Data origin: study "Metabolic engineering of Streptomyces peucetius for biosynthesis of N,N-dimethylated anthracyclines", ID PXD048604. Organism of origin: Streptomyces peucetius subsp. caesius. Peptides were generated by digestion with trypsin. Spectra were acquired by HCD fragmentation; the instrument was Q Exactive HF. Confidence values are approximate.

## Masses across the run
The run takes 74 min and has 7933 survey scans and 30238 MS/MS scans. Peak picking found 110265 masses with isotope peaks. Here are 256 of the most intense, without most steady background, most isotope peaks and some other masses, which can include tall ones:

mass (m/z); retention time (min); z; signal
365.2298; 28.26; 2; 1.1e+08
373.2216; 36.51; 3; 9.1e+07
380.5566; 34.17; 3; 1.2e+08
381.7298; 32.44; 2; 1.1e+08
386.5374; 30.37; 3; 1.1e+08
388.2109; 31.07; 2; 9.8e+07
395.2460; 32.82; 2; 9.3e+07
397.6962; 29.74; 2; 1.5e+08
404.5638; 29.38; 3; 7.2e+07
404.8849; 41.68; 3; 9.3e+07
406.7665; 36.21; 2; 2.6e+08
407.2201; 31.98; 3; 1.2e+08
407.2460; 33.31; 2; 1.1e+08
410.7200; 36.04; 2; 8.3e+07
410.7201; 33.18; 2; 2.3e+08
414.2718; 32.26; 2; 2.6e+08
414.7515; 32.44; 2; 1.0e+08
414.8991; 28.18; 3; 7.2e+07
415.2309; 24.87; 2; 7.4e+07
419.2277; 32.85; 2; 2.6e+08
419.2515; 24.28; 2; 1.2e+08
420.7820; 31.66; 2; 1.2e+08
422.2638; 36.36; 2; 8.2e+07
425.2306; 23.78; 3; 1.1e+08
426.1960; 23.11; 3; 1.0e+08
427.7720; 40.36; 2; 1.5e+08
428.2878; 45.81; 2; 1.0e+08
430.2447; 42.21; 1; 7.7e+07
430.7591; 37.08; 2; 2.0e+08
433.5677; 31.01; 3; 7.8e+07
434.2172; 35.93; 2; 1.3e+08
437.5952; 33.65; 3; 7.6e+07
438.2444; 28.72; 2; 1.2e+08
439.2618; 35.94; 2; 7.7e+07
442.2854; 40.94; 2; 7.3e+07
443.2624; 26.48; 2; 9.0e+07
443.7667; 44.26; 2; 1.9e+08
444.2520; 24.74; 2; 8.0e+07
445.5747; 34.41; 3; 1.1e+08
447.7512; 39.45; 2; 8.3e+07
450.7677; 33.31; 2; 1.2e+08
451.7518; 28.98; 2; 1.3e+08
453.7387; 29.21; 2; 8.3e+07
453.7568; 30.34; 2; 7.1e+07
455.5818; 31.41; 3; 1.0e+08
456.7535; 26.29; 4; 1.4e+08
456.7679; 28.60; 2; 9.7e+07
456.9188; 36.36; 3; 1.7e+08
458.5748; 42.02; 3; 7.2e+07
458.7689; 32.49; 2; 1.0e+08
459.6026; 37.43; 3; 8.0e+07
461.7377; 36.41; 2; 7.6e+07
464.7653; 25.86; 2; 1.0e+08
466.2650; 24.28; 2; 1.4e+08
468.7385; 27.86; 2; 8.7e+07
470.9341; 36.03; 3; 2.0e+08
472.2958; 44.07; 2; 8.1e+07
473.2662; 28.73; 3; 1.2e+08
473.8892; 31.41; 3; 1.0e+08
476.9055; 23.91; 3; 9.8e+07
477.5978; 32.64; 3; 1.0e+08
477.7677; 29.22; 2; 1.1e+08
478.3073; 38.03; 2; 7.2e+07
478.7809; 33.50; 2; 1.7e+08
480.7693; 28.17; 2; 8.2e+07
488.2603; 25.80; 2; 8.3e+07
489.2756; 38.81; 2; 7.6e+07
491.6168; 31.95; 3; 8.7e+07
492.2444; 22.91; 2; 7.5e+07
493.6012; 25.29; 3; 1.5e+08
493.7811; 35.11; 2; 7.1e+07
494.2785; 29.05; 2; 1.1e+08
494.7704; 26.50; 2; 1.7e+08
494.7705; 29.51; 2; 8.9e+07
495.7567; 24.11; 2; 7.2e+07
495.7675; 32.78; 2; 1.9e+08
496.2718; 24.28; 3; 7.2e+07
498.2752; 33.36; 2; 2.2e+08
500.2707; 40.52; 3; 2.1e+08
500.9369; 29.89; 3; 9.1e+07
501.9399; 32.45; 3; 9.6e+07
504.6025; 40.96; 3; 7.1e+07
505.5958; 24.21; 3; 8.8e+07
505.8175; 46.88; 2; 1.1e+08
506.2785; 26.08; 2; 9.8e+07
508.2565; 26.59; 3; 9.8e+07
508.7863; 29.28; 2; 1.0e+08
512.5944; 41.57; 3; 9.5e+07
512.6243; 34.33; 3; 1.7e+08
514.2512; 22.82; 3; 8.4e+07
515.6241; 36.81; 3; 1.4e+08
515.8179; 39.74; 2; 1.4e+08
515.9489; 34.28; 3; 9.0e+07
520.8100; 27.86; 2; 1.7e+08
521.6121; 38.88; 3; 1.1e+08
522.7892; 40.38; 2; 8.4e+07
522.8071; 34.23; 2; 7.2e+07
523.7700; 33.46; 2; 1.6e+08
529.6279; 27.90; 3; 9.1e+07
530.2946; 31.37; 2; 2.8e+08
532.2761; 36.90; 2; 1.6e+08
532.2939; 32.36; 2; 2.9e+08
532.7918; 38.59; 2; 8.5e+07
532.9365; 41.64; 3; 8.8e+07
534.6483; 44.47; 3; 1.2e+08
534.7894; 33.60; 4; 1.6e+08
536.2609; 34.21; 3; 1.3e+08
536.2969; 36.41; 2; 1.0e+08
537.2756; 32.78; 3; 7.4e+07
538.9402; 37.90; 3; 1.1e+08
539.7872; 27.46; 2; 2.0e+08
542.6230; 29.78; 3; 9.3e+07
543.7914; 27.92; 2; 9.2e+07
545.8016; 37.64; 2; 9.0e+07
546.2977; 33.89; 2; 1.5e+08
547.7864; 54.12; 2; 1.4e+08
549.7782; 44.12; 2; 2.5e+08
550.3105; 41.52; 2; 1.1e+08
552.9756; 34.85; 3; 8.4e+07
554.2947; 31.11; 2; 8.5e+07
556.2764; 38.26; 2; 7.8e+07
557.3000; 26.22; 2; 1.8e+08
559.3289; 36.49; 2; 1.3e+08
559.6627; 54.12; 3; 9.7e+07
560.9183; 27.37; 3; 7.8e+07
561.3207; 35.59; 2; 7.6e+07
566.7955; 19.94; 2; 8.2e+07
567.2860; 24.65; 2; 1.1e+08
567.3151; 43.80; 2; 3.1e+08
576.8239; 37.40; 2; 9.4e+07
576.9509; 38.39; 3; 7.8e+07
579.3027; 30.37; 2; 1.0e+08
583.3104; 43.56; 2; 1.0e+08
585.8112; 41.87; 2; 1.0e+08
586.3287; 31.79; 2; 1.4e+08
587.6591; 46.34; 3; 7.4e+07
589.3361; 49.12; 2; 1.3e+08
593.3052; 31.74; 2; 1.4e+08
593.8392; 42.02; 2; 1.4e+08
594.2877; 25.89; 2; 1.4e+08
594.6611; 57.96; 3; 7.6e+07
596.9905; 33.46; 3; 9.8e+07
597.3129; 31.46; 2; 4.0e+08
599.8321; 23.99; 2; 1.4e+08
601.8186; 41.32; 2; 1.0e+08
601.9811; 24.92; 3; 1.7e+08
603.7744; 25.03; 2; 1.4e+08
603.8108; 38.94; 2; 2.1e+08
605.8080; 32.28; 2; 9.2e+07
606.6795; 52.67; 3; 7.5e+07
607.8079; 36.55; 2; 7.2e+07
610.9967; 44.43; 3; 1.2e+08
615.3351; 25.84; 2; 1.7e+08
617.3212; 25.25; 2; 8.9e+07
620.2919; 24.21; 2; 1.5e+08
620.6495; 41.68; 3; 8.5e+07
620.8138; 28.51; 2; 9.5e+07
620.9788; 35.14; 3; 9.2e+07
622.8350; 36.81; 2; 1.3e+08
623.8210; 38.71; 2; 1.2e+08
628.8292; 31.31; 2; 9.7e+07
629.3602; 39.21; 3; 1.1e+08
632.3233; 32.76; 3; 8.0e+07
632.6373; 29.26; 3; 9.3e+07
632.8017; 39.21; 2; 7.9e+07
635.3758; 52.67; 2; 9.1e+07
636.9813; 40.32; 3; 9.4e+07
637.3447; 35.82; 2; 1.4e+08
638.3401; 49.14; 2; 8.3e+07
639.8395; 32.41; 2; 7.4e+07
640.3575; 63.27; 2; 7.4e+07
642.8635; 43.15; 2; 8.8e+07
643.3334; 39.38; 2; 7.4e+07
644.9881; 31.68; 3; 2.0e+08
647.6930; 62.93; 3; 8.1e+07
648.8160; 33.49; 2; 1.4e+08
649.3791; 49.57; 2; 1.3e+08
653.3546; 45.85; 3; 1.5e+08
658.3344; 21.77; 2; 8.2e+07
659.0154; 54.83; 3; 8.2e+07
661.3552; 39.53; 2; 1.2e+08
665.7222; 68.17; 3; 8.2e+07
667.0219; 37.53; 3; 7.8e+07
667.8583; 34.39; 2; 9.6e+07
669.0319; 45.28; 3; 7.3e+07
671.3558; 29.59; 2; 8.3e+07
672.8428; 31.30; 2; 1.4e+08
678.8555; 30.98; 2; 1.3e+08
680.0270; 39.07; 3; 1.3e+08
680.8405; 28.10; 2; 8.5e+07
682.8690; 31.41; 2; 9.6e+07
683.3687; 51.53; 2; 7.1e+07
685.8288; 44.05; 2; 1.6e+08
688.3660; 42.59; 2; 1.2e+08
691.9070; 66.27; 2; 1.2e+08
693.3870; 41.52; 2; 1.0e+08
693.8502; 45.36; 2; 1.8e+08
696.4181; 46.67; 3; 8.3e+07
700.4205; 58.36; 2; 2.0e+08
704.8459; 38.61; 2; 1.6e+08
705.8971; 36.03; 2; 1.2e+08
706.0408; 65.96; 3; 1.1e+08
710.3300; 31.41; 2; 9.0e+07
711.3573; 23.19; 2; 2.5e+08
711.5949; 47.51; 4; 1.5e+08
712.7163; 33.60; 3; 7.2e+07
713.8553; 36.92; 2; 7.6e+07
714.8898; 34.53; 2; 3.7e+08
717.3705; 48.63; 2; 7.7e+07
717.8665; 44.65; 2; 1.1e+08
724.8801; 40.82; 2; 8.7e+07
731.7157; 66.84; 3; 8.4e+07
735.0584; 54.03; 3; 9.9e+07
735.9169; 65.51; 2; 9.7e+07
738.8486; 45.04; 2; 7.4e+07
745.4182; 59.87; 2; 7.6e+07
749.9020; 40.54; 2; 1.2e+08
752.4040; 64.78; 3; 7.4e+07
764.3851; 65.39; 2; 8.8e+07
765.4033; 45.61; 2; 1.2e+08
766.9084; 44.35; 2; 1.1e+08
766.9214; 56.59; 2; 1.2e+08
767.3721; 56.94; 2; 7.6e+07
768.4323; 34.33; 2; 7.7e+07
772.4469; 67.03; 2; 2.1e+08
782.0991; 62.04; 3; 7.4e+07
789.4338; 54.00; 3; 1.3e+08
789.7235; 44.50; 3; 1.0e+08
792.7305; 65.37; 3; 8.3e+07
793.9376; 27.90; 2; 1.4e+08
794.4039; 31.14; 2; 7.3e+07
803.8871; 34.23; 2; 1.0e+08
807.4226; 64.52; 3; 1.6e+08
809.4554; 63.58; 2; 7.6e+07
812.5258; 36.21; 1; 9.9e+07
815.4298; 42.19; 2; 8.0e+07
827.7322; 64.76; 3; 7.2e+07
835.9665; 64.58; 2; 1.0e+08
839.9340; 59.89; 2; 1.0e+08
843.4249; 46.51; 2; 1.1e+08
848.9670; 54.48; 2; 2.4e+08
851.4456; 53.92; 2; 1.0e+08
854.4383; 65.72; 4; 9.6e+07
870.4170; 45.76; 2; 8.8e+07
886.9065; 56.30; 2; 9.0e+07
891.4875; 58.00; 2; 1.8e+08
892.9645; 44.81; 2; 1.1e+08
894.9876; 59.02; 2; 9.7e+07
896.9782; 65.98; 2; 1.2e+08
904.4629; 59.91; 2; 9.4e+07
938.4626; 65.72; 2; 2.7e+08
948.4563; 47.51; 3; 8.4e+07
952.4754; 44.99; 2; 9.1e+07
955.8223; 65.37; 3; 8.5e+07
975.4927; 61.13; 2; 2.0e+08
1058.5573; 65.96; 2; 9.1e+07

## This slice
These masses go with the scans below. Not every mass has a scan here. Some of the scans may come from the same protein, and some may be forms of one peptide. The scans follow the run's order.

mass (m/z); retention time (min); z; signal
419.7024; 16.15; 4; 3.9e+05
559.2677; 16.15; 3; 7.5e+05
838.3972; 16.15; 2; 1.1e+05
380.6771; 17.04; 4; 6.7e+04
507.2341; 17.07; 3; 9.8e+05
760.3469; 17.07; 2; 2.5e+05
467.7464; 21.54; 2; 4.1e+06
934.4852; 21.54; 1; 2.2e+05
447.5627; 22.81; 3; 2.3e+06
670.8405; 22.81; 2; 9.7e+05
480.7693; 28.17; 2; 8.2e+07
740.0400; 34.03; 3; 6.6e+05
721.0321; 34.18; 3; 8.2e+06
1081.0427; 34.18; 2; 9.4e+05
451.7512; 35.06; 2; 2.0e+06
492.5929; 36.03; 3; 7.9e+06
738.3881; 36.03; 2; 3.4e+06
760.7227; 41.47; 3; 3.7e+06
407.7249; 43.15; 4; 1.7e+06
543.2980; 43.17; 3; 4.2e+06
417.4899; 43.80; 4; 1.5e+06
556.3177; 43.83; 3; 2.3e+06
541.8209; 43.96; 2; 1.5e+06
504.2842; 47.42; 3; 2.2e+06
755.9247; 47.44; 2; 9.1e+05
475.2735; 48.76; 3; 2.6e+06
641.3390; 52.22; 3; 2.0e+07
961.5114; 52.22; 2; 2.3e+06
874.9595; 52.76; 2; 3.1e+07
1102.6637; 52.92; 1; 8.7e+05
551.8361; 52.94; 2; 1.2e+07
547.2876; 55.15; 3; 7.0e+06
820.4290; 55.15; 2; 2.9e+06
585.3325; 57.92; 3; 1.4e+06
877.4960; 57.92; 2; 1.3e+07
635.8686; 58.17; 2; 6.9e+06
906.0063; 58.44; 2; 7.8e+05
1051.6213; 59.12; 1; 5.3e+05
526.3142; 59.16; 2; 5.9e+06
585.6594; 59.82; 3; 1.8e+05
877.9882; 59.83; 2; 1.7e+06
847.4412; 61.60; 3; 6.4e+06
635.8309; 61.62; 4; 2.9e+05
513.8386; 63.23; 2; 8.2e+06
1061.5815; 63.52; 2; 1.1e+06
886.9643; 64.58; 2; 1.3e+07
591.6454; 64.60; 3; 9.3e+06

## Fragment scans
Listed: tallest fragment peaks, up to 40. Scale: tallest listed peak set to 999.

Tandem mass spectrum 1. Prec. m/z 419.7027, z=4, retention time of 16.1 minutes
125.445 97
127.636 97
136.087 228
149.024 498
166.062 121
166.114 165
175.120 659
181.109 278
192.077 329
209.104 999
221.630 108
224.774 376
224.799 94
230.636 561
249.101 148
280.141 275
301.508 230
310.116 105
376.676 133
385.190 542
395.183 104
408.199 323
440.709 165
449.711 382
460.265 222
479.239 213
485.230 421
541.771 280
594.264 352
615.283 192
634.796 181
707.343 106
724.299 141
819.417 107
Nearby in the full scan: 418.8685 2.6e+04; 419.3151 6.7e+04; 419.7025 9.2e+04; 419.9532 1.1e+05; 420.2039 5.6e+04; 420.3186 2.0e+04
Fragment annotation:
ion	m/z
y1	175.120
y2 2+	166.114
y3	460.265
y3 2+	230.636
y6 2+	385.190
y7 2+	449.711
y8 2+	485.230
y9 2+	541.771
y11 2+	634.796
b2	209.104
b3	280.141
b4	408.199
b5	479.239
b6	594.264
b7	707.343
y3-H2O 2+	221.630
y5-NH3	615.283
y6-NH3 2+	376.676
y7-H2O 2+	440.709
a2	181.109
int(HGD)	310.116
Proposed sequence: AHAQADLAEHGDERR
Estimated confidence: 99%
Source protein: Cobaltochelatase subunit CobN (cobN, A0ABY6I545)

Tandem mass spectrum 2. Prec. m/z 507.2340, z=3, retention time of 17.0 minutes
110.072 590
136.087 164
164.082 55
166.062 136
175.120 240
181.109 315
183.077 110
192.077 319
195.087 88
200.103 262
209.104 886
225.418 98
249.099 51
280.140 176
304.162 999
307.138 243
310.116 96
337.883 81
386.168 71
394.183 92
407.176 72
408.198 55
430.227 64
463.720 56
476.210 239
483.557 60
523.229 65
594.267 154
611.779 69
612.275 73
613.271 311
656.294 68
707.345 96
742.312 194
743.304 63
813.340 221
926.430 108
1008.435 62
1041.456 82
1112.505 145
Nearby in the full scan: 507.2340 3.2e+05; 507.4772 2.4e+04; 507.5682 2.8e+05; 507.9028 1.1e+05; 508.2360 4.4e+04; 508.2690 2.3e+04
Compared with scan 1, this peptide measures about 156.10 Da lighter. Shared peaks include that scan's b2, b3, b4, b6, b7 and y1. Shifted by that mass, divided by the ion's charge: that scan's y3 to 304.162 (y2 here), y6 2+ to 307.138 (y5 2+ here), y8 2+ to 407.176 (y7 2+ here), y9 2+ to 463.720 (y8 2+ here).
Fragment annotation:
ion	m/z
y1	175.120
y2	304.162
y4	476.210
y5	613.271
y5 2+	307.138
y6	742.312
y7	813.340
y7 2+	407.176
y8	926.430
y8 2+	463.720
y9	1041.456
y10	1112.505
y12 2+	656.294
y13 3+	483.557
b2	209.104
b3	280.140
b4	408.198
b6	594.267
b7	707.345
y11-H2O 2+	611.779
y11-NH3 2+	612.275
a2	181.109
int(HG)	195.087
int(AQ)	200.103
int(HGD)	310.116
int(AQAD)	386.168
Imm-H	110.072
Proposed sequence: AHAQADLAEHGDER
Estimated confidence: 99%
Source protein: Cobaltochelatase subunit CobN (cobN, A0ABY6I545)

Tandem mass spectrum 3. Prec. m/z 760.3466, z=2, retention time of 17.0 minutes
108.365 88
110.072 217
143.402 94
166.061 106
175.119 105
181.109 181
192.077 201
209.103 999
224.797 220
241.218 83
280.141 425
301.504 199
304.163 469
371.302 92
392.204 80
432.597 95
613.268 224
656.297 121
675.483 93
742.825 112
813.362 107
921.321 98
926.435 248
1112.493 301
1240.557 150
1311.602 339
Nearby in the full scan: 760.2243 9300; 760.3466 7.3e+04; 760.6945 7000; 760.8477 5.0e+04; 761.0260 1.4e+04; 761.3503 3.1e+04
Same neutral mass as scan 2, in a different charge state and at about the same time. The peaks in common include that scan's b2, b3, y1, y2, y5, y8, y10 and y12 2+.
Fragment annotation:
ion	m/z
y1	175.119
y2	304.163
y5	613.268
y7	813.362
y8	926.435
y10	1112.493
y11	1240.557
y12	1311.602
y12 2+	656.297
b2	209.103
b3	280.141
a2	181.109
Imm-H	110.072
Proposed sequence: AHAQADLAEHGDER
Estimated confidence: 99%
Source protein: Cobaltochelatase subunit CobN (cobN, A0ABY6I545)

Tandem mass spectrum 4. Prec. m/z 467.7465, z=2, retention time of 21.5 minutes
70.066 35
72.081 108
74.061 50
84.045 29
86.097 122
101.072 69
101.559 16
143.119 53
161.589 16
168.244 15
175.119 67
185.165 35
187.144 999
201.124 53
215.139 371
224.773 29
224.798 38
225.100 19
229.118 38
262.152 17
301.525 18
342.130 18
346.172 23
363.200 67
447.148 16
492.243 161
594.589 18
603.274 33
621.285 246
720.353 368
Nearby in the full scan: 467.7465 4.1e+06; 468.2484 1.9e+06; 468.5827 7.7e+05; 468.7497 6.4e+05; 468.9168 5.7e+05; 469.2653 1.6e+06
Fragment annotation:
ion	m/z
y1	175.119
y2	262.152
y3	363.200
y4	492.243
y5	621.285
y6	720.353
b2	215.139
y3-NH3	346.172
y5-H2O	603.274
a1	74.061
a2	187.144
int(VE-CO)	201.124
int(VE)	229.118
Imm-V	72.081
Imm-E-H2O	84.045
Imm-L/I	86.097
Proposed sequence: TLVEETSR
Estimated confidence: 99%
Source protein: Cobaltochelatase subunit CobN (cobN, A0ABY6I545)

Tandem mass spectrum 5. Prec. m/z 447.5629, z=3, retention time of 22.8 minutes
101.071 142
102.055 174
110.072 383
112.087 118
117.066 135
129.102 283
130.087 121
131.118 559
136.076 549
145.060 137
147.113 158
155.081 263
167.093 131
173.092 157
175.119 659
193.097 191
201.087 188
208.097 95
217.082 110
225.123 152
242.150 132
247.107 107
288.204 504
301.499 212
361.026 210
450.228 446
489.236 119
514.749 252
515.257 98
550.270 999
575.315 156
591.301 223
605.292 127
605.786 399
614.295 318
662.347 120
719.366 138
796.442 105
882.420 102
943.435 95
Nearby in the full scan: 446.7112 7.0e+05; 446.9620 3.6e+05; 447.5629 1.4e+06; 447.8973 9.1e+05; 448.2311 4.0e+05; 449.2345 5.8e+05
Fragment annotation:
ion	m/z
y1	175.119
y6 2+	450.228
y7 2+	514.749
y8 2+	550.270
y9 2+	614.295
b2	242.150
b5	605.292
y4-NH3	591.301
y5-NH3	719.366
y6-NH3	882.420
y9-NH3 2+	605.786
b2-NH3	225.123
int(AE-CO)	173.092
int(AE)	201.087
Imm-Q	101.071
Imm-E	102.055
Imm-R-NH3	112.087
Imm-Y	136.076
Proposed sequence: LQAEYQNYRR
Estimated confidence: 99%
Source protein: Protein GrpE (grpE, A0ABY6I8V7)

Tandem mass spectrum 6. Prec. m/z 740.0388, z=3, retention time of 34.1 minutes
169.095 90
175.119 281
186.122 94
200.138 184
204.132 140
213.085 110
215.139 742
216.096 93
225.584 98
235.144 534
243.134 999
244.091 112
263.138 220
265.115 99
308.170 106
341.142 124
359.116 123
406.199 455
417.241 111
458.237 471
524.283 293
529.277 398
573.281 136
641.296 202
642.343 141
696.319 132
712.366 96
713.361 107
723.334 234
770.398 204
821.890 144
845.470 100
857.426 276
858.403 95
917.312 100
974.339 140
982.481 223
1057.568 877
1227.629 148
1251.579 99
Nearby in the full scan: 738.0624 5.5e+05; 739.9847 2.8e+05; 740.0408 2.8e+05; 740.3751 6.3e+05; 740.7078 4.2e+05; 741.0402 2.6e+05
Fragment annotation:
ion	m/z
y4	417.241
y8	845.470
y10	1057.568
y10 2+	529.277
y16 2+	821.890
y17 2+	857.426
b2	243.134
b3	406.199
y7-H2O	642.343
a2	215.139
int(PD)	213.085
int(DQ-CO)	216.096
int(YV-CO)	235.144
int(DQ)	244.091
int(YV)	263.138
int(DDQ)	359.116
Proposed sequence: LEYVAGDDQGLPDK[Carbamidomethyl]ATAAAQK
Estimated confidence: 30%
Runners-up: LEYVAGDDQGLPDKATAAAQK[Carbamidomethyl] (10%)

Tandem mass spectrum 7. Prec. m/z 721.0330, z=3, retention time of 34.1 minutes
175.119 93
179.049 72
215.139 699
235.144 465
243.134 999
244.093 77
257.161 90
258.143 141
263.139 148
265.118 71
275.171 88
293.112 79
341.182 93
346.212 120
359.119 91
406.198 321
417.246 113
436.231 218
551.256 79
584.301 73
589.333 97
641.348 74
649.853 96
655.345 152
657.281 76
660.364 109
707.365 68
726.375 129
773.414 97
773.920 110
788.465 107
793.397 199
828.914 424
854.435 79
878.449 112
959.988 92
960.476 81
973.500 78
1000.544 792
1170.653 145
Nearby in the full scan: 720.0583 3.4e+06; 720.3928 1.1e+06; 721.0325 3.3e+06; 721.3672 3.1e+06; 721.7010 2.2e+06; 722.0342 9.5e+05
Fragment annotation:
ion	m/z
y2	275.171
y3	346.212
y4	417.246
y6	589.333
y7	660.364
y8	788.465
y10	1000.544
y12	1170.653
y13 2+	649.853
y14 2+	707.365
y16 2+	793.397
y17 2+	828.914
y18 2+	878.449
y19 2+	959.988
b2	243.134
b3	406.198
y2-H2O	257.161
y2-NH3	258.143
y13-NH3 2+	641.348
a2	215.139
int(YV-CO)	235.144
int(DQ)	244.093
int(YV)	263.139
int(EY-CO)	265.118
int(EY)	293.112
int(PDK)	341.182
int(DDQ)	359.119
int(PDKATA)	584.301
Proposed sequence: LEYVAGDDQGLPDKATAAAQK
Estimated confidence: 99%

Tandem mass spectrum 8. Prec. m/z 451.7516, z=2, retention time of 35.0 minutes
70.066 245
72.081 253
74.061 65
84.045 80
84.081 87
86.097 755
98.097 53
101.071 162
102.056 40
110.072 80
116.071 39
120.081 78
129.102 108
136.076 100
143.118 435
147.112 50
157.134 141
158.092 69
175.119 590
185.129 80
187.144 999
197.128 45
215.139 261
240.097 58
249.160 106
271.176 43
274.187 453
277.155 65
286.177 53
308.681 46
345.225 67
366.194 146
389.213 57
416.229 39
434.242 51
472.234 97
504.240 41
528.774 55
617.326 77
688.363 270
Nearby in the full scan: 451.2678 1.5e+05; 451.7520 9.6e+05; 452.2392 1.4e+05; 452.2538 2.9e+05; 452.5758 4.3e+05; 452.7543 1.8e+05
Fragment annotation:
ion	m/z
y1	175.119
y2	274.187
y3	389.213
y4	504.240
y5	617.326
y6	688.363
b2	215.139
b3	286.177
y1-NH3	158.092
b2-H2O	197.128
a1	74.061
a2	187.144
int(LA-CO)	157.134
int(LA)	185.129
Imm-V	72.081
Imm-L/I	86.097
Proposed sequence: TLALDDVR
Estimated confidence: 99%
Source protein: DUF4429 domain-containing protein (OGH68_12680, A0ABY6I5I5)

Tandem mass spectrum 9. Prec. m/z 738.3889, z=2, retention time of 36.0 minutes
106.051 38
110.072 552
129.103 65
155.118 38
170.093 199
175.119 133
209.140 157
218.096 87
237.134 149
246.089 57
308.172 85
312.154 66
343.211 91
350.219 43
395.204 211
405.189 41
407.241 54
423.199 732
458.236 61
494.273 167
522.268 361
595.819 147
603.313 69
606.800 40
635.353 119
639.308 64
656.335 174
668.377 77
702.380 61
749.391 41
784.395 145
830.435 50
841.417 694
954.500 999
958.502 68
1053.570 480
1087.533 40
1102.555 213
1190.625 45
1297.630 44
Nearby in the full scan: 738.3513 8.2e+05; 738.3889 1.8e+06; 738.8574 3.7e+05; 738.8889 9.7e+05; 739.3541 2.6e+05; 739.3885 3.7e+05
Fragment annotation:
ion	m/z
y1	175.119
y4	458.236
y6	656.335
y8	784.395
y9	841.417
y10	954.500
y11	1053.570
y12	1190.625
y12 2+	595.819
b4	423.199
b5	522.268
b6	635.353
b8	749.391
y6-NH3	639.308
b4-H2O	405.189
a4	395.204
a5	494.273
int(HV-CO)	209.140
int(HV)	237.134
int(GLH)	308.172
int(LHV)	350.219
int(GLHV)	407.241
Imm-H	110.072
Proposed sequence: DGLHVLGGAPTGPER
Estimated confidence: 99%
Source protein: Cobaltochelatase subunit CobN (cobN, A0ABY6I545)

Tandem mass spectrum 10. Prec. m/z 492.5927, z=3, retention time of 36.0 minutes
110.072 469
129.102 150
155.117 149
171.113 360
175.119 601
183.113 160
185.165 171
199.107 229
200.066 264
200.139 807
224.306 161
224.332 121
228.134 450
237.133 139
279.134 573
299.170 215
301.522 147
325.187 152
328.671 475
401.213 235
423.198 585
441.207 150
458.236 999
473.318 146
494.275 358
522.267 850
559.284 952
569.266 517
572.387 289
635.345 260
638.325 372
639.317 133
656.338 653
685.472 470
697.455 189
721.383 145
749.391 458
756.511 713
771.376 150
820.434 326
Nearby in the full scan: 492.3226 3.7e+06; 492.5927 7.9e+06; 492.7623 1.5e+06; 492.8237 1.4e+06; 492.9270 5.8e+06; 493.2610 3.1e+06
Same neutral mass as scan 9, at another charge and at about the same time. Recurring here: that scan's b4, b5, b6, b8, y1, y4 and y6.
Fragment annotation:
ion	m/z
y1	175.119
y3	401.213
y4	458.236
y5	559.284
y6	656.338
y6 2+	328.671
b4	423.198
b5	522.267
b6	635.345
b8	749.391
b9	820.434
y4-NH3	441.207
y6-H2O	638.325
y6-NH3	639.317
a5	494.275
int(GL)	171.113
int(PT)	199.107
int(LGG)	228.134
int(HV)	237.133
int(LGGA)	299.170
Imm-H	110.072
Proposed sequence: DGLHVLGGAPTGPER
Estimated confidence: 99%
Source protein: Cobaltochelatase subunit CobN (cobN, A0ABY6I545)

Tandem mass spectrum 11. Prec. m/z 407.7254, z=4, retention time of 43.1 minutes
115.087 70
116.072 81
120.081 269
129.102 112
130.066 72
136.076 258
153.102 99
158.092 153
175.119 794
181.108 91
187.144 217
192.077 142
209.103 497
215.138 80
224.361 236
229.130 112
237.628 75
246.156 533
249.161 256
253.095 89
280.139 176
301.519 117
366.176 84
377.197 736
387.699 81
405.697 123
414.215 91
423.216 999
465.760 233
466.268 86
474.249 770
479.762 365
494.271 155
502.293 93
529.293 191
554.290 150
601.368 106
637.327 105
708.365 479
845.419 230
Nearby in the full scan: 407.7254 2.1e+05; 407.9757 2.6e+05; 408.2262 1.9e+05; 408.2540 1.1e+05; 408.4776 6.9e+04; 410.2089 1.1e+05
Fragment annotation:
ion	m/z
y1	175.119
y2	246.156
y3	377.197
y4	474.249
y4 2+	237.628
b2	209.103
b3	280.139
b5	494.271
b7	708.365
b8	845.419
b8 2+	423.216
b9 2+	479.762
b10 2+	529.293
y1-NH3	158.092
y2-NH3	229.130
b8-H2O 2+	414.215
a2	181.108
int(TL-CO)	187.144
int(TL)	215.138
int(DH)	253.095
int(DHL)	366.176
Proposed sequence: AHATLVDHLVPPMAR
Estimated confidence: 99%
Source protein: Cobaltochelatase subunit CobN (cobN, A0ABY6I545)

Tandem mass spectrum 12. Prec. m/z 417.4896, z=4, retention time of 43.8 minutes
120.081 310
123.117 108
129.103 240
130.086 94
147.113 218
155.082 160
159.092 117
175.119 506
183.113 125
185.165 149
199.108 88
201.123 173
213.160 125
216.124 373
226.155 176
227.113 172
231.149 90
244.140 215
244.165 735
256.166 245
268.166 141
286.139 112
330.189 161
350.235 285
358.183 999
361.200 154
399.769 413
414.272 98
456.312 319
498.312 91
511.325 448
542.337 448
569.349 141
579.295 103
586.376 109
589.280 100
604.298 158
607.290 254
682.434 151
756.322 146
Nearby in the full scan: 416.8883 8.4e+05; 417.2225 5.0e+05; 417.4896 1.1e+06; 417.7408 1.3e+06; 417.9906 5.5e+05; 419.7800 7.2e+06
Fragment annotation:
ion	m/z
y1	175.119
y5	586.376
y6 2+	350.235
y7 2+	399.769
y8 2+	456.312
y10 2+	542.337
b2	244.140
b3	358.183
b7	756.322
y4-NH3	498.312
y5-NH3	569.349
y6-NH3	682.434
b2-NH3	227.113
a3	330.189
int(IV-CO)	185.165
int(IV)	213.160
int(LAA)	256.166
int(GDI)	286.139
Proposed sequence: SRNPEGDIVLAALRR
Estimated confidence: 99%
Source protein: Cobaltochelatase subunit CobN (cobN, A0ABY6I545)

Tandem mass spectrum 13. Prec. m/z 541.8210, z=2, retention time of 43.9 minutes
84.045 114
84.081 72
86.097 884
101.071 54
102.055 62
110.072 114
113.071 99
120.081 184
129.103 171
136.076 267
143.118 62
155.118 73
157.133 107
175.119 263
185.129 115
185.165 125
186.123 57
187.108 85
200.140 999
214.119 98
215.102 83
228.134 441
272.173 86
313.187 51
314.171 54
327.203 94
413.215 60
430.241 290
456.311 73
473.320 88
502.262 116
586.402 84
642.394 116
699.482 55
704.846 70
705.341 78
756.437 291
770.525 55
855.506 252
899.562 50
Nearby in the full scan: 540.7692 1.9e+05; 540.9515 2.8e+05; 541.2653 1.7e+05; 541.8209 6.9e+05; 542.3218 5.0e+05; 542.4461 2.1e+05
Fragment annotation:
ion	m/z
y1	175.119
y4	430.241
y6	642.394
y7	756.437
y8	855.506
b2	228.134
b3	327.203
y4-NH3	413.215
y6-NH3 2+	313.187
a2	200.140
int(VN-CO)	186.123
int(VN)	214.119
Imm-L/I	86.097
Proposed sequence: [Carbamidomethyl]-GLVNVLPTGR
Estimated confidence: 70%
Source protein: Cobaltochelatase subunit CobN (cobN, A0ABY6I545), if the peptide is right

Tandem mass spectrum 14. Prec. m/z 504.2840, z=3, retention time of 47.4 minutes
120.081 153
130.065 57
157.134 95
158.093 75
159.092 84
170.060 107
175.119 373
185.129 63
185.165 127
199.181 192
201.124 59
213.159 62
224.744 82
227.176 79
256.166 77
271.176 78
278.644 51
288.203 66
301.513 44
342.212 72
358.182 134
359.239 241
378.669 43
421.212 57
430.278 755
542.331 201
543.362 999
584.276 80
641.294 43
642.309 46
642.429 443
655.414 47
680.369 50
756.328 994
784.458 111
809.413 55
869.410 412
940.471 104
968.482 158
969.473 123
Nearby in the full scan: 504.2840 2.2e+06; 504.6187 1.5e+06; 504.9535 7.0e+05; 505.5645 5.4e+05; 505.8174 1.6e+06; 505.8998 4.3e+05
Compared with scan 12, this peptide measures about 156.10 Da lighter. Recurring here: that scan's b3, b7 and y1. Moved by the same mass: scan 12's y5 to 430.278 (y4 here).
Fragment annotation:
ion	m/z
y1	175.119
y2	288.203
y3	359.239
y4	430.278
y5	543.362
y6	642.429
b3	358.182
b5	584.276
b6	641.294
b7	756.328
b7 2+	378.669
b8	869.410
b9	968.482
y1-NH3	158.093
y2-NH3	271.176
y3-NH3	342.212
int(LA-CO)	157.134
int(LA)	185.129
int(IV-CO)	185.165
int(IV)	213.159
int(LAA)	256.166
Proposed sequence: SRNPEGDIVLAALR
Estimated confidence: 99%
Source protein: Cobaltochelatase subunit CobN (cobN, A0ABY6I545)

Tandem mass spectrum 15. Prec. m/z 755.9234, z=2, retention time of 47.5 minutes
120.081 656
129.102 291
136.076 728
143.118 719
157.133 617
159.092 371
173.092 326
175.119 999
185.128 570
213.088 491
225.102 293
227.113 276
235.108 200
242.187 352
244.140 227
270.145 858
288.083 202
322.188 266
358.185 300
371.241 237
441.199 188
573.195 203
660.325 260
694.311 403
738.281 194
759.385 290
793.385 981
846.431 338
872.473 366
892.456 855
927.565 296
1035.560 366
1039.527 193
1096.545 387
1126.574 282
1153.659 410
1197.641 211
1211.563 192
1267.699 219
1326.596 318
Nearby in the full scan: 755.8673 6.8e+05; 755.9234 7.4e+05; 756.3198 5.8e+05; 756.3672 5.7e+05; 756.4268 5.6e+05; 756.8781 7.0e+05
Relative to scan 12, the neutral mass is about 156.10 Da lighter. Recurring here: scan 12's b2, b3 and y1.
Fragment annotation:
ion	m/z
y1	175.119
y9	927.565
y11	1153.659
y12	1267.699
b2	244.140
b3	358.185
b2-NH3	227.113
Proposed sequence: SRNPEGDIVLAALR
Estimated confidence: 90%
Source protein: Cobaltochelatase subunit CobN (cobN, A0ABY6I545)
Likely co-fragmented peptide: EADPDIIVANNWR [z=2] - y5 660.325, y6 759.385, y7 872.473, y10 1197.641

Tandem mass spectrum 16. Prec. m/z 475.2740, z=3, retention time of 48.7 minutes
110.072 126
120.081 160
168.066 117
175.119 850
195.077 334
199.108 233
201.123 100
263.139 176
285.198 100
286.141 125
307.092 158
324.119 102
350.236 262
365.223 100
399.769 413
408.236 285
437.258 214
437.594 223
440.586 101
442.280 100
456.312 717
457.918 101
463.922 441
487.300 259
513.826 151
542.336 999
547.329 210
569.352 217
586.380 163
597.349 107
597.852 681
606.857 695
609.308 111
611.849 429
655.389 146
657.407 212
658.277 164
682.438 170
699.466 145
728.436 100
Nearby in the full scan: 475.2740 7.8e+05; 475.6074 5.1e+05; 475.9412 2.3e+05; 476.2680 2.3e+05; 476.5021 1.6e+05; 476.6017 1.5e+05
Compared with scan 12, this peptide measures about 243.13 Da lighter. Shared peaks include scan 12's y1, y5, y6 2+, y7 2+, y8 2+ and y10 2+.
Fragment annotation:
ion	m/z
y1	175.119
y5	586.380
y6	699.466
y6 2+	350.236
y7 2+	399.769
y8 2+	456.312
y9 2+	513.826
y10 2+	542.336
y11 2+	606.857
y12 2+	655.389
y12 3+	437.258
y5-NH3	569.352
y6-NH3	682.438
y11-H2O 2+	597.852
b2-NH3	195.077
b3-NH3	324.119
int(GDI)	286.141
y12 3+ isotope	437.594
Proposed sequence: NPEGDIVLAALRR
Estimated confidence: 99%
Source protein: Cobaltochelatase subunit CobN (cobN, A0ABY6I545)

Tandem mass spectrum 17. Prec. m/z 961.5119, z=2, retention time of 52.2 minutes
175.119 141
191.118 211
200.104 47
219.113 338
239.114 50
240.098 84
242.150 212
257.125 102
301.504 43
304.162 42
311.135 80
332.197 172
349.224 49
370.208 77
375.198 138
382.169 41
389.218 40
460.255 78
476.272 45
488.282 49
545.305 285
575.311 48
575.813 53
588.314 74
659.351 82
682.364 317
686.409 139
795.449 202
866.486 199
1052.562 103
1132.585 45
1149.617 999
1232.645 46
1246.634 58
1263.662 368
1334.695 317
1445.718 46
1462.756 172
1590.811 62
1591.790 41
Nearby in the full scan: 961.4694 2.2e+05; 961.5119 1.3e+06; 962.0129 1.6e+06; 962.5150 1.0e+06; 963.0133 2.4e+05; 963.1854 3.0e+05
Fragment annotation:
ion	m/z
y1	175.119
y2	304.162
y3	375.198
y4	488.282
y5	545.305
y6	682.364
y7	795.449
y8	866.486
y9	1052.562
y10	1149.617
y10 2+	575.311
y11	1263.662
y12	1334.695
y13	1462.756
y14	1590.811
b2	219.113
b3	332.197
b4	460.255
b5	588.314
b6	659.351
y10-NH3	1132.585
y11-NH3	1246.634
y13-NH3	1445.718
a2	191.118
int(QA)	200.104
int(LQ)	242.150
int(QQ)	257.125
int(LQQ)	370.208
int(FLQ)	389.218
y10 2+ isotope	575.813
Proposed sequence: AFLQQANPWALHGIAER
Estimated confidence: 99%
Source protein: Cobaltochelatase subunit CobN (cobN, A0ABY6I545)

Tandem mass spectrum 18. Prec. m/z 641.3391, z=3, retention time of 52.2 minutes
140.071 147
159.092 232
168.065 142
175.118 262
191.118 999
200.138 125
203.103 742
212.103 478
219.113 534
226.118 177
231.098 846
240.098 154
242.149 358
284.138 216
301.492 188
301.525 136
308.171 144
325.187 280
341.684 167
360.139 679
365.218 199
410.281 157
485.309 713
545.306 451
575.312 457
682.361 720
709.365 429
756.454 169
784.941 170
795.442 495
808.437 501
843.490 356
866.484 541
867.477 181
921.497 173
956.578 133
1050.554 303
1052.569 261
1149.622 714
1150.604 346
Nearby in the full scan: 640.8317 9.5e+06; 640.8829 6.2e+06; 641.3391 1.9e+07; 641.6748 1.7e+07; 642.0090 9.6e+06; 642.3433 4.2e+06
The same neutral mass as scan 17, in a different charge state and at about the same time. Recurring here: that scan's y1, y5, y6, y7, y8, y9, y10 and y10 2+.
Fragment annotation:
ion	m/z
y1	175.118
y5	545.306
y6	682.361
y6 2+	341.684
y7	795.442
y8	866.484
y9	1052.569
y10	1149.622
y10 2+	575.312
b2	219.113
b13-NH3 2+	709.365
a2	191.118
int(NP)	212.103
int(LQ)	242.149
int(PW)	284.138
int(LHG)	308.171
Imm-W	159.092
Proposed sequence: AFLQQANPWALHGIAER
Estimated confidence: 99%
Source protein: Cobaltochelatase subunit CobN (cobN, A0ABY6I545)
Likely co-fragmented peptide: LPNISASIPQLK [z=2] - b3 325.187, y4 485.309, y8 843.490, y9 956.578

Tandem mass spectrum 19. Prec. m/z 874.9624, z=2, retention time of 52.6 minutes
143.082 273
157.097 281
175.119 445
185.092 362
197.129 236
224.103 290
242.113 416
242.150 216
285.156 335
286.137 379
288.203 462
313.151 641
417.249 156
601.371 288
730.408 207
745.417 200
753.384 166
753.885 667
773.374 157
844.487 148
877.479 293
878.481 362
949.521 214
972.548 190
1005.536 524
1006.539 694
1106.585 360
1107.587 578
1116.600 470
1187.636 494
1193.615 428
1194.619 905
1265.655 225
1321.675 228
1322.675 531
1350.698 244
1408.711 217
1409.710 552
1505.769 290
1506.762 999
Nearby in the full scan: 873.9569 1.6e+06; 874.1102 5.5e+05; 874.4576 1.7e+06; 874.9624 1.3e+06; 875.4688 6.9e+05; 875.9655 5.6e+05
Fragment annotation:
ion	m/z
y1	175.119
y7	745.417
y8	844.487
y10	972.548
y12	1116.600
y13	1187.636
y14	1350.698
b3	286.137
Proposed sequence: VADLYAGSGAVGLEALSR
Estimated confidence: 90%
Source protein: 16S rRNA (Guanine(966)-N(2))-methyltransferase RsmD (rsmD, A0ABY6ICQ2)
Likely co-fragmented peptide: AAVPSGASTGAFEALELR [z=2] - b2 143.082, b3 242.150, y2 288.203, y6 730.408, y7 877.479, y9 1005.536, y10 1106.585, y11 1193.615, y13 1321.675, y14 1408.711

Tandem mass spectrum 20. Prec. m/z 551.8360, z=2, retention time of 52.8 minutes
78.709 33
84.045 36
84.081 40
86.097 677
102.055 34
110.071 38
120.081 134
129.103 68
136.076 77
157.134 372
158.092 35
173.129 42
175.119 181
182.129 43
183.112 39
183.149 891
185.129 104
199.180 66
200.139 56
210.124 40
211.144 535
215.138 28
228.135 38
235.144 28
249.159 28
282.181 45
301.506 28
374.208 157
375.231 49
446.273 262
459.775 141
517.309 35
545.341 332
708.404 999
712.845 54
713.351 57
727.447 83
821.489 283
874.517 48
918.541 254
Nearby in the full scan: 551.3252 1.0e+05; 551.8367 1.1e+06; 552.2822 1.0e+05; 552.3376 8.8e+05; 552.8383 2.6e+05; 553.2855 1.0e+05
Fragment annotation:
ion	m/z
y1	175.119
y3	375.231
y4	446.273
y5	545.341
y6	708.404
y7	821.489
y8	918.541
y8 2+	459.775
b2	185.129
b3	282.181
y1-NH3	158.092
a2	157.134
int(LP-CO)	183.149
int(LP)	211.144
int(PLY)	374.208
Imm-L/I	86.097
Imm-Y	136.076
Proposed sequence: ALPLYVASLR
Estimated confidence: 99%
Source protein: Cobaltochelatase subunit CobN (cobN, A0ABY6I545)

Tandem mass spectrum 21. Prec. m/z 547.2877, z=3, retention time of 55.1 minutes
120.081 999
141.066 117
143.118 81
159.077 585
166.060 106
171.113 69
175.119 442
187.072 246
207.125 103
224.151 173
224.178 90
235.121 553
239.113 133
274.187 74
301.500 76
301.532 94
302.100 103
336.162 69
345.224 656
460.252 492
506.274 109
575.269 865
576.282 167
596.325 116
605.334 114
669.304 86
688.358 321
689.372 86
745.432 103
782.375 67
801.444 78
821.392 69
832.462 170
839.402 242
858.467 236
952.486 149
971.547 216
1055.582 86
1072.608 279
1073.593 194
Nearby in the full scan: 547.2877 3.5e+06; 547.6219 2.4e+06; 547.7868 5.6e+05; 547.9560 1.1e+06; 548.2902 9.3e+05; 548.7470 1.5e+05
Fragment annotation:
ion	m/z
y1	175.119
y2	274.187
y3	345.224
y4	460.252
y5	575.269
y6	688.358
y7	801.444
y8	858.467
y9	971.547
y10	1072.608
y11 2+	605.334
b2	187.072
b6	669.304
b7	782.375
b8	839.402
b9	952.486
y10-NH3	1055.582
y11-H2O 2+	596.325
b8-H2O	821.392
a2	159.077
int(IG-CO)	143.118
int(IG)	171.113
int(HT)	239.113
int(DDA)	302.100
int(PHTIG)	506.274
Imm-F	120.081
Proposed sequence: DAFPHTIGLLDDAVR
Estimated confidence: 99%
Source protein: Cobaltochelatase subunit CobN (cobN, A0ABY6I545)

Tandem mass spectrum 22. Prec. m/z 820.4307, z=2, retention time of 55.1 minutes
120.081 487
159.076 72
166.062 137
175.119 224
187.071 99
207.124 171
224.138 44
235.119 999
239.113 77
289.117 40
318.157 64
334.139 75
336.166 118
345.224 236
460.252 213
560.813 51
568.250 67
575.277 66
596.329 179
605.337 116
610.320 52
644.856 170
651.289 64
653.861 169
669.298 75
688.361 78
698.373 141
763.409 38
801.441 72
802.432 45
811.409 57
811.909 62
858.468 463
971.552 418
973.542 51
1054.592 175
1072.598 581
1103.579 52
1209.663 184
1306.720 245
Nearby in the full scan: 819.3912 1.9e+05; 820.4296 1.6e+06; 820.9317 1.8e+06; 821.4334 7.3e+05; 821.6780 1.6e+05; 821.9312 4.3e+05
Same neutral mass as scan 21, in a different charge state and at about the same time. Shared peaks include scan 21's y4, y5, y6, y7, y8, y9, y10 and y11 2+.
Fragment annotation:
ion	m/z
y1	175.119
y3	345.224
y4	460.252
y5	575.277
y6	688.361
y7	801.441
y8	858.468
y9	971.552
y10	1072.598
y11	1209.663
y11 2+	605.337
y12	1306.720
y12 2+	653.861
b2	187.071
b3	334.139
b5	568.250
b6	669.298
y10-H2O	1054.592
y11-H2O 2+	596.329
y12-H2O 2+	644.856
b6-H2O	651.289
a2	159.076
precursor-NH3 2+	811.909
int(PH-CO)	207.124
int(PH)	235.119
int(HT)	239.113
int(PHT-H2O)	318.157
int(PHT)	336.166
Imm-F	120.081
Proposed sequence: DAFPHTIGLLDDAVR
Estimated confidence: 99%
Source protein: Cobaltochelatase subunit CobN (cobN, A0ABY6I545)

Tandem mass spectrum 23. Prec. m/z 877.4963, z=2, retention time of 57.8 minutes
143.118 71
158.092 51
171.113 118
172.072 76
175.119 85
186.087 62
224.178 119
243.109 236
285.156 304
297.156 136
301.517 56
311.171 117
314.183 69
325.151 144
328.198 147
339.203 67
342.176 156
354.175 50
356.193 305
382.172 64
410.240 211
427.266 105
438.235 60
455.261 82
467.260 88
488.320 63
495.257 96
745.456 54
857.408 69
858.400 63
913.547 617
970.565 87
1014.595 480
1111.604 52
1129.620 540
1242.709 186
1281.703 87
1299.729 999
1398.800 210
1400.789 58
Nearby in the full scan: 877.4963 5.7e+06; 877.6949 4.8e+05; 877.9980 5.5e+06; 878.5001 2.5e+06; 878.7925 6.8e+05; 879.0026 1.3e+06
Fragment annotation:
ion	m/z
y1	175.119
y4	488.320
y7	745.456
y9	913.547
y10	1014.595
y11	1129.620
y12	1242.709
y13	1299.729
y14	1398.800
b2	171.113
b3	285.156
b4	356.193
b5	455.261
y1-NH3	158.092
y11-H2O	1111.604
b5-NH3	438.235
b6-NH3	495.257
a2	143.118
a4	328.198
a5	427.266
int(GN)	172.072
int(NA)	186.087
int(GNA)	243.109
int(GNAV)	342.176
Proposed sequence: IGNAVGLDTPASAVSLLR
Estimated confidence: 99%
Source protein: Cobaltochelatase subunit CobN (cobN, A0ABY6I545)

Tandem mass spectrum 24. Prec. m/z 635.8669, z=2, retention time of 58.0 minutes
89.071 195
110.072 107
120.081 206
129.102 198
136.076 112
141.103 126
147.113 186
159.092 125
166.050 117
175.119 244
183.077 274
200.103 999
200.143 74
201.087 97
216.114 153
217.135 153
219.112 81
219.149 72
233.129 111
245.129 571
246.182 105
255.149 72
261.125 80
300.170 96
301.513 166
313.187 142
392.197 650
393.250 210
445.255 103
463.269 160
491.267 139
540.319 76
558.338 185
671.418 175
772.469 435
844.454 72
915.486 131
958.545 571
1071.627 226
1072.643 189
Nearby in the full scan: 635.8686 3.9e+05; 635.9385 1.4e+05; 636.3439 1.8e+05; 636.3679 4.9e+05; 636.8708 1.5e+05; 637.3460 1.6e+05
Fragment annotation:
ion	m/z
y1	175.119
y4	445.255
y5	558.338
y6	671.418
y7	772.469
y8	958.545
y9	1071.627
b2	200.103
b3	313.187
y3-NH3	300.170
b2-NH3	183.077
Imm-W	159.092
Proposed sequence: AQIWTLIQAAR
Estimated confidence: 99%
Source protein: Cobaltochelatase subunit CobN (cobN, A0ABY6I545)

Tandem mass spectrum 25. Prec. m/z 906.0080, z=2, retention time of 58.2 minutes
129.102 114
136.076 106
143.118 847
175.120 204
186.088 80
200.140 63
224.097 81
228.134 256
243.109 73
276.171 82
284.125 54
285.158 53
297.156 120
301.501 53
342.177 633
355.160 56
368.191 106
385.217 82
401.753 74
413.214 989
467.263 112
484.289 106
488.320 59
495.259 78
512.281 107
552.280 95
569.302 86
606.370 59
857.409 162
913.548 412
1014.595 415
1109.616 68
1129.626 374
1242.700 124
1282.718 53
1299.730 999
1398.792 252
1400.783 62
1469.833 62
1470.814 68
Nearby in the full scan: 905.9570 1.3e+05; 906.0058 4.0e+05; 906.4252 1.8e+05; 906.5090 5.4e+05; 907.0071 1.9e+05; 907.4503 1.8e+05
Compared with scan 23, this peptide measures about 57.02 Da heavier. Shared peaks include scan 23's y1, y4, y9, y10, y11, y12, y13 and y14. Moved by the same mass: that scan's b2 to 228.134, b3 to 342.177, b4 to 413.214, b5 to 512.281.
Fragment annotation:
ion	m/z
y1	175.120
y4	488.320
y9	913.548
y10	1014.595
y11	1129.626
y12	1242.700
y13	1299.730
y14	1398.792
y15	1469.833
b2	228.134
b3	342.177
b4	413.214
b5	512.281
b6	569.302
y13-NH3	1282.718
b5-NH3	495.259
b6-NH3	552.280
a1	143.118
a2	200.140
a4	385.217
a5	484.289
int(NA)	186.088
int(GNA)	243.109
int(NAV)	285.158
Proposed sequence: [Carbamidomethyl]-IGNAVGLDTPASAVSLLR
Estimated confidence: 65%
Source protein: Cobaltochelatase subunit CobN (cobN, A0ABY6I545), if the peptide is right

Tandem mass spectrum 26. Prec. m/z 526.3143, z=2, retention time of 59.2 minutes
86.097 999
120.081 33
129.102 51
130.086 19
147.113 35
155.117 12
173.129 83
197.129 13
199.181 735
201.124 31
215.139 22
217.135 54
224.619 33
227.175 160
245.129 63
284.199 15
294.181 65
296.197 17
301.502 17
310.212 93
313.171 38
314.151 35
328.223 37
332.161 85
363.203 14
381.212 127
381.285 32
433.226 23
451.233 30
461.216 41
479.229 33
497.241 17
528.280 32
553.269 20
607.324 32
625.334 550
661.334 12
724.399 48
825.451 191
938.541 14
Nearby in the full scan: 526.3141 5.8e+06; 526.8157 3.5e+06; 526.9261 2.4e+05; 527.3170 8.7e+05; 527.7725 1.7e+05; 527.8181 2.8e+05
Fragment annotation:
ion	m/z
y1	147.113
y2	294.181
y3	381.212
y4	528.280
y5	625.334
y5 2+	313.171
y6	724.399
y7	825.451
y8	938.541
b2	227.175
b3	328.223
y1-H2O	129.102
y1-NH3	130.086
y3-H2O	363.203
y5-H2O	607.324
b3-H2O	310.212
a2	199.181
int(TV-CO)	173.129
int(VP)	197.129
int(TV)	201.124
int(IT)	215.139
int(PF-CO)	217.135
int(PF)	245.129
int(PFS-H2O)	314.151
int(PFS)	332.161
int(PFSF)	479.229
Imm-L/I	86.097
Imm-F	120.081
Proposed sequence: LITVPFSFK
Estimated confidence: 99%
Source protein: Cobaltochelatase subunit CobN (cobN, A0ABY6I545)

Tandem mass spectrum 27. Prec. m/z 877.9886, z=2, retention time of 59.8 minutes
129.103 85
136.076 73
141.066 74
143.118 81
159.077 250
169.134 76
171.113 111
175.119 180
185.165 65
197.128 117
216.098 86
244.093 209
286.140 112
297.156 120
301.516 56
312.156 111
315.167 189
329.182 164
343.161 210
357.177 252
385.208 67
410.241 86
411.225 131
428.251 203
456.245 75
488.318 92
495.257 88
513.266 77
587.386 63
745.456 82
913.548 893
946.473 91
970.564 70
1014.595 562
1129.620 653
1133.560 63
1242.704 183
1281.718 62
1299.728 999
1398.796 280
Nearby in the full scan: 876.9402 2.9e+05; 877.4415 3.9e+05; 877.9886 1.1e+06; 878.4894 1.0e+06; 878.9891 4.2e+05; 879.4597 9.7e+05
Compared with scan 23, the neutral mass is about 0.98 Da heavier. Shared peaks include that scan's y4, y7, y9, y10, y11, y12, y13 and y14. Shifted by that mass: scan 23's b3 to 286.140, b4 to 357.177, b5 to 456.245.
Fragment annotation:
ion	m/z
y1	175.119
y4	488.318
y5	587.386
y7	745.456
y9	913.548
y10	1014.595
y11	1129.620
y12	1242.704
y13	1299.728
y14	1398.796
b2	171.113
b3	286.140
b4	357.177
b5	456.245
b6	513.266
y13-H2O	1281.718
b6-H2O	495.257
a2	143.118
a4	329.182
a5	428.251
int(AS-H2O)	141.066
int(AS)	159.077
int(GN[Deamidated]A)	244.093
int(GN[Deamidated]AV)	343.161
int(VGLD)	385.208
Proposed sequence: IGN[Deamidated]AVGLDTPASAVSLLR
Estimated confidence: 98%
Source protein: Cobaltochelatase subunit CobN (cobN, A0ABY6I545)

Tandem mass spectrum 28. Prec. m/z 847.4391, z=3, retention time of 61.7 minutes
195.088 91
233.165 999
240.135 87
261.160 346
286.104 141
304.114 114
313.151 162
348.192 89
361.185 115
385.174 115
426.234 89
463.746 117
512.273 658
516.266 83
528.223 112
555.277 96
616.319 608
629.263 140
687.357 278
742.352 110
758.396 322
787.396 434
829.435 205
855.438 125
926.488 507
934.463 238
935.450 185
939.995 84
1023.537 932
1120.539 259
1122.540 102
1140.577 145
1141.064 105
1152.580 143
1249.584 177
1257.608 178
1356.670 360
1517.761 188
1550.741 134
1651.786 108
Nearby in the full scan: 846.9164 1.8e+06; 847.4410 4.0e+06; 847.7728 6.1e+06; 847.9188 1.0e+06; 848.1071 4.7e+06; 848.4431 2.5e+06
Fragment annotation:
ion	m/z
y5	616.319
y6	687.357
y7	758.396
y8	829.435
y9	926.488
y9 2+	463.746
y10	1023.537
y10 2+	512.273
y11	1152.580
y13	1356.670
y15	1550.741
y16	1651.786
y22 2+	1140.577
b2	261.160
b3	348.192
b14	1517.761
a2	233.165
int(GH)	195.088
int(PAA)	240.135
int(SDT-H2O)	286.104
int(SDT)	304.114
Proposed sequence: FLSDTVLLTGHGFEPPAAAPTWGR
Estimated confidence: 99%
Source protein: Cobaltochelatase subunit CobN (cobN, A0ABY6I545)

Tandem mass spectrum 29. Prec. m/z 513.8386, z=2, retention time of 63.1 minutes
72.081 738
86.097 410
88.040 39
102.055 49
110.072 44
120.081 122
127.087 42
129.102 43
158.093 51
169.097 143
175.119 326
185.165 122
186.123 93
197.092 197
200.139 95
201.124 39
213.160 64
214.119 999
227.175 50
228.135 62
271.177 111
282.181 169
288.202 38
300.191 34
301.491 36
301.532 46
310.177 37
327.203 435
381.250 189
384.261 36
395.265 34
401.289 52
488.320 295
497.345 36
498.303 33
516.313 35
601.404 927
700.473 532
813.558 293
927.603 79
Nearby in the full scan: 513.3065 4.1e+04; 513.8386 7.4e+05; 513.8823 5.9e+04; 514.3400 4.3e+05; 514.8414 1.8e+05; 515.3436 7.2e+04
Fragment annotation:
ion	m/z
y1	175.119
y2	288.202
y3	401.289
y4	488.320
y5	601.404
y6	700.473
y7	813.558
y8	927.603
b2	214.119
b3	327.203
y1-NH3	158.093
y2-NH3	271.177
y3-NH3	384.261
b2-NH3	197.092
b3-NH3	310.177
a2	186.123
int(LV-CO)	185.165
int(NL-CO)	200.139
int(LS)	201.124
int(LV)	213.160
int(IL)	227.175
int(NL)	228.135
int(VLS-H2O)	282.181
int(VLS)	300.191
Imm-V	72.081
Imm-L/I	86.097
Proposed sequence: VNLVLSILR
Estimated confidence: 99%
Source protein: Cobaltochelatase subunit CobN (cobN, A0ABY6I545)

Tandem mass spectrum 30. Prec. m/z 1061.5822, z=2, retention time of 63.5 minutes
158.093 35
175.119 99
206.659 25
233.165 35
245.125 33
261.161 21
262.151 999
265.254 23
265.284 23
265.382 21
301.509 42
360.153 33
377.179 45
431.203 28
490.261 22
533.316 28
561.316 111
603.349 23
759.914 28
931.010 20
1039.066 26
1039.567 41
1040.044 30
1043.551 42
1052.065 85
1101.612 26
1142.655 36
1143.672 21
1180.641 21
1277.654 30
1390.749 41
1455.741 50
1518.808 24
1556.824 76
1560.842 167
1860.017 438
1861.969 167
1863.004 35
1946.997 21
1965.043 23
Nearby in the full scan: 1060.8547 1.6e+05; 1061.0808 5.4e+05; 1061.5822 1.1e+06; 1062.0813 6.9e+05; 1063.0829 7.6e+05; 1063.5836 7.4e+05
Fragment annotation:
ion	m/z
y1	175.119
y2	262.151
y3	377.179
y4	490.261
y5	603.349
y11	1142.655
y15	1560.842
y18 2+	931.010
b2	261.161
b5	561.316
b13	1277.654
b14	1390.749
b15	1518.808
b15 2+	759.914
b18	1860.017
y1-NH3	158.093
y2-NH3	245.125
y3-NH3	360.153
a2	233.165
a5	533.316
precursor-H2O 2+	1052.065
Proposed sequence: IFGSRPGTYGAGLLQLIDSR with an M+1 precursor
Estimated confidence: 99%
Source protein: Cobaltochelatase subunit CobN (cobN, A0ABY6I545)

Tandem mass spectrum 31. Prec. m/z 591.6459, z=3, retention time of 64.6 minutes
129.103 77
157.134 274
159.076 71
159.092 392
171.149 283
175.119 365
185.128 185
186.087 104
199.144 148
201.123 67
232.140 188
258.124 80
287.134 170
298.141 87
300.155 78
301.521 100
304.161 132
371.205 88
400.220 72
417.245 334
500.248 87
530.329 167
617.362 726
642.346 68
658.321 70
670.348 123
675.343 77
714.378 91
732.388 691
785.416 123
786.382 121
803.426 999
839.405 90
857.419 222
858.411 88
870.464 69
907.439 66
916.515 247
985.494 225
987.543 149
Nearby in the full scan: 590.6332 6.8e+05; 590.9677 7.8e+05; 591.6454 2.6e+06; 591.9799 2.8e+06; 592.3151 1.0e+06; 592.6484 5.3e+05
Fragment annotation:
ion	m/z
y1	175.119
y2	304.161
y3	417.245
y4	530.329
y5	617.362
y6	732.388
y7	803.426
y8	916.515
y9	987.543
b2	185.128
b3	371.205
b4	500.248
b6	658.321
b7	786.382
b8	857.419
y2-NH3	287.134
y3-NH3	400.220
y6-H2O	714.378
y7-H2O	785.416
b8-H2O	839.405
a2	157.134
int(TG)	159.076
int(GQ)	186.087
int(SL)	201.123
int(AW)	258.124
int(LAD)	300.155
Imm-W	159.092
Proposed sequence: LAWETGQALADSLLER
Estimated confidence: 99%
Source protein: Cobaltochelatase subunit CobN (cobN, A0ABY6I545)

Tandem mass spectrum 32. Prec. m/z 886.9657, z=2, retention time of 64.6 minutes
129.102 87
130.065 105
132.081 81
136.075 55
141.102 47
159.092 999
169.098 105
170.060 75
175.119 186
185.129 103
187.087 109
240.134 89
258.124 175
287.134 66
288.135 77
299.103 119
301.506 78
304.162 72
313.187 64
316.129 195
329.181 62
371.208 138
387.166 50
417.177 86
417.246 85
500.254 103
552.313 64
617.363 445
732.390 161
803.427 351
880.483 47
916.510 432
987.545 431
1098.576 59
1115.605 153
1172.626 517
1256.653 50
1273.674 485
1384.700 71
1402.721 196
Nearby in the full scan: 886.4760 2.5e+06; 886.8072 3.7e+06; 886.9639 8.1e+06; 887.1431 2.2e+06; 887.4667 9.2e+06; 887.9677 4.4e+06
The same neutral mass as scan 31, at another charge and at about the same time. Shared peaks include that scan's y1, y2, y3, y5, y6, y7, y8 and y9.
Fragment annotation:
ion	m/z
y1	175.119
y2	304.162
y3	417.246
y5	617.363
y6	732.390
y7	803.427
y8	916.510
y9	987.545
y10	1115.605
y11	1172.626
y12	1273.674
y13	1402.721
b2	185.129
b3	371.208
b4	500.254
y2-NH3	287.134
y10-NH3	1098.576
y12-NH3	1256.653
y13-H2O	1384.700
int(AW)	258.124
int(WE-CO)	288.135
int(QAL)	313.187
int(WE)	316.129
int(AWE)	387.166
int(WET)	417.177
Imm-W	159.092
Proposed sequence: LAWETGQALADSLLER
Estimated confidence: 99%
Source protein: Cobaltochelatase subunit CobN (cobN, A0ABY6I545)

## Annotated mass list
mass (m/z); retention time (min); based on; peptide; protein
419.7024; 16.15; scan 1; AHAQADLAEHGDERR; cobN
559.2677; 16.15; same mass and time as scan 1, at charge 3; AHAQADLAEHGDERR; cobN
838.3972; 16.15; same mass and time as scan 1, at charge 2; AHAQADLAEHGDERR; cobN
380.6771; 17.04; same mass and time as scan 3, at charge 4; AHAQADLAEHGDER; cobN
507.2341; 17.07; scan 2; AHAQADLAEHGDER; cobN
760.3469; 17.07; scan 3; AHAQADLAEHGDER; cobN
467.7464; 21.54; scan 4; TLVEETSR; cobN
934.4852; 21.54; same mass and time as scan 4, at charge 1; TLVEETSR; cobN
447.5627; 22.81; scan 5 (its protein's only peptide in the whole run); LQAEYQNYRR; grpE (rests on one peptide)
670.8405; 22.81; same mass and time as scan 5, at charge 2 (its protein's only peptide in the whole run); LQAEYQNYRR; grpE (rests on one peptide)
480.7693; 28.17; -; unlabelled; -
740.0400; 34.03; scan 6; LEYVAGDDQGLPDK[Carbamidomethyl]ATAAAQK (only a guess); -
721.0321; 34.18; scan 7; LEYVAGDDQGLPDKATAAAQK; -
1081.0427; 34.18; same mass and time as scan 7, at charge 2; LEYVAGDDQGLPDKATAAAQK; -
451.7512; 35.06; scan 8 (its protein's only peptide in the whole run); TLALDDVR; DUF4429 domain-containing protein (A0ABY6I5I5) (rests on one peptide)
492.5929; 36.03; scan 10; DGLHVLGGAPTGPER; cobN
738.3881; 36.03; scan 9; DGLHVLGGAPTGPER; cobN
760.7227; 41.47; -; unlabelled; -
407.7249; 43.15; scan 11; AHATLVDHLVPPMAR; cobN
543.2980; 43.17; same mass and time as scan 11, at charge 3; AHATLVDHLVPPMAR; cobN
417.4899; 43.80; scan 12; SRNPEGDIVLAALRR; cobN
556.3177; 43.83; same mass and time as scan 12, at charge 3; SRNPEGDIVLAALRR; cobN
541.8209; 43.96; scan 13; [Carbamidomethyl]-GLVNVLPTGR (uncertain); cobN, if the peptide is right
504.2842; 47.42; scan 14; SRNPEGDIVLAALR; cobN
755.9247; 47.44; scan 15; SRNPEGDIVLAALR; cobN
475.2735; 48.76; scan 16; NPEGDIVLAALRR; cobN
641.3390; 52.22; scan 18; AFLQQANPWALHGIAER; cobN
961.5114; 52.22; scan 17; AFLQQANPWALHGIAER; cobN
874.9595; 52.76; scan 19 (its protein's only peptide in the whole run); VADLYAGSGAVGLEALSR; rsmD (rests on one peptide)
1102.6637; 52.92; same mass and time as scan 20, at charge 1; ALPLYVASLR; cobN
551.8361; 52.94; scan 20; ALPLYVASLR; cobN
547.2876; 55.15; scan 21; DAFPHTIGLLDDAVR; cobN
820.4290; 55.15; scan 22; DAFPHTIGLLDDAVR; cobN
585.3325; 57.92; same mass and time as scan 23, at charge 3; IGNAVGLDTPASAVSLLR; cobN
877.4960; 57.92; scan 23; IGNAVGLDTPASAVSLLR; cobN
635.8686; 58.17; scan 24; AQIWTLIQAAR; cobN
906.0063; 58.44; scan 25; [Carbamidomethyl]-IGNAVGLDTPASAVSLLR (uncertain); cobN, if the peptide is right
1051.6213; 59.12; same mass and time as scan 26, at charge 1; LITVPFSFK; cobN
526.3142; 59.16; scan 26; LITVPFSFK; cobN
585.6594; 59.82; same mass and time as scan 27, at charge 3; IGN[Deamidated]AVGLDTPASAVSLLR; cobN
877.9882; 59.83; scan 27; IGN[Deamidated]AVGLDTPASAVSLLR; cobN
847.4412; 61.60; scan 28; FLSDTVLLTGHGFEPPAAAPTWGR; cobN
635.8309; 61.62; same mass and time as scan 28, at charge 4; FLSDTVLLTGHGFEPPAAAPTWGR; cobN
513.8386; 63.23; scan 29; VNLVLSILR; cobN
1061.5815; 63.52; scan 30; IFGSRPGTYGAGLLQLIDSR with an M+1 precursor; cobN
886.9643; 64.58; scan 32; LAWETGQALADSLLER; cobN
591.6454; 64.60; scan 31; LAWETGQALADSLLER; cobN

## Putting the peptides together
- Scans 1, 2, 3, 4, 9, 10, 11, 12, 14, 15, 16, 17, 18, 20, 21, 22, 23, 24, 26, 27, 28, 29, 30, 31 and 32: 18 peptides of Cobaltochelatase subunit CobN (cobN, A0ABY6I545). These scans cover residues 131-154, 200-209, 299-307, 361-378, 466-480, 586-600, 633-643, 680-703, 833-848, 925-939, 955-969, 974-993, 1089-1096 and 1159-1175 of its 1212 residues. Scans 13 and 25 may belong here too.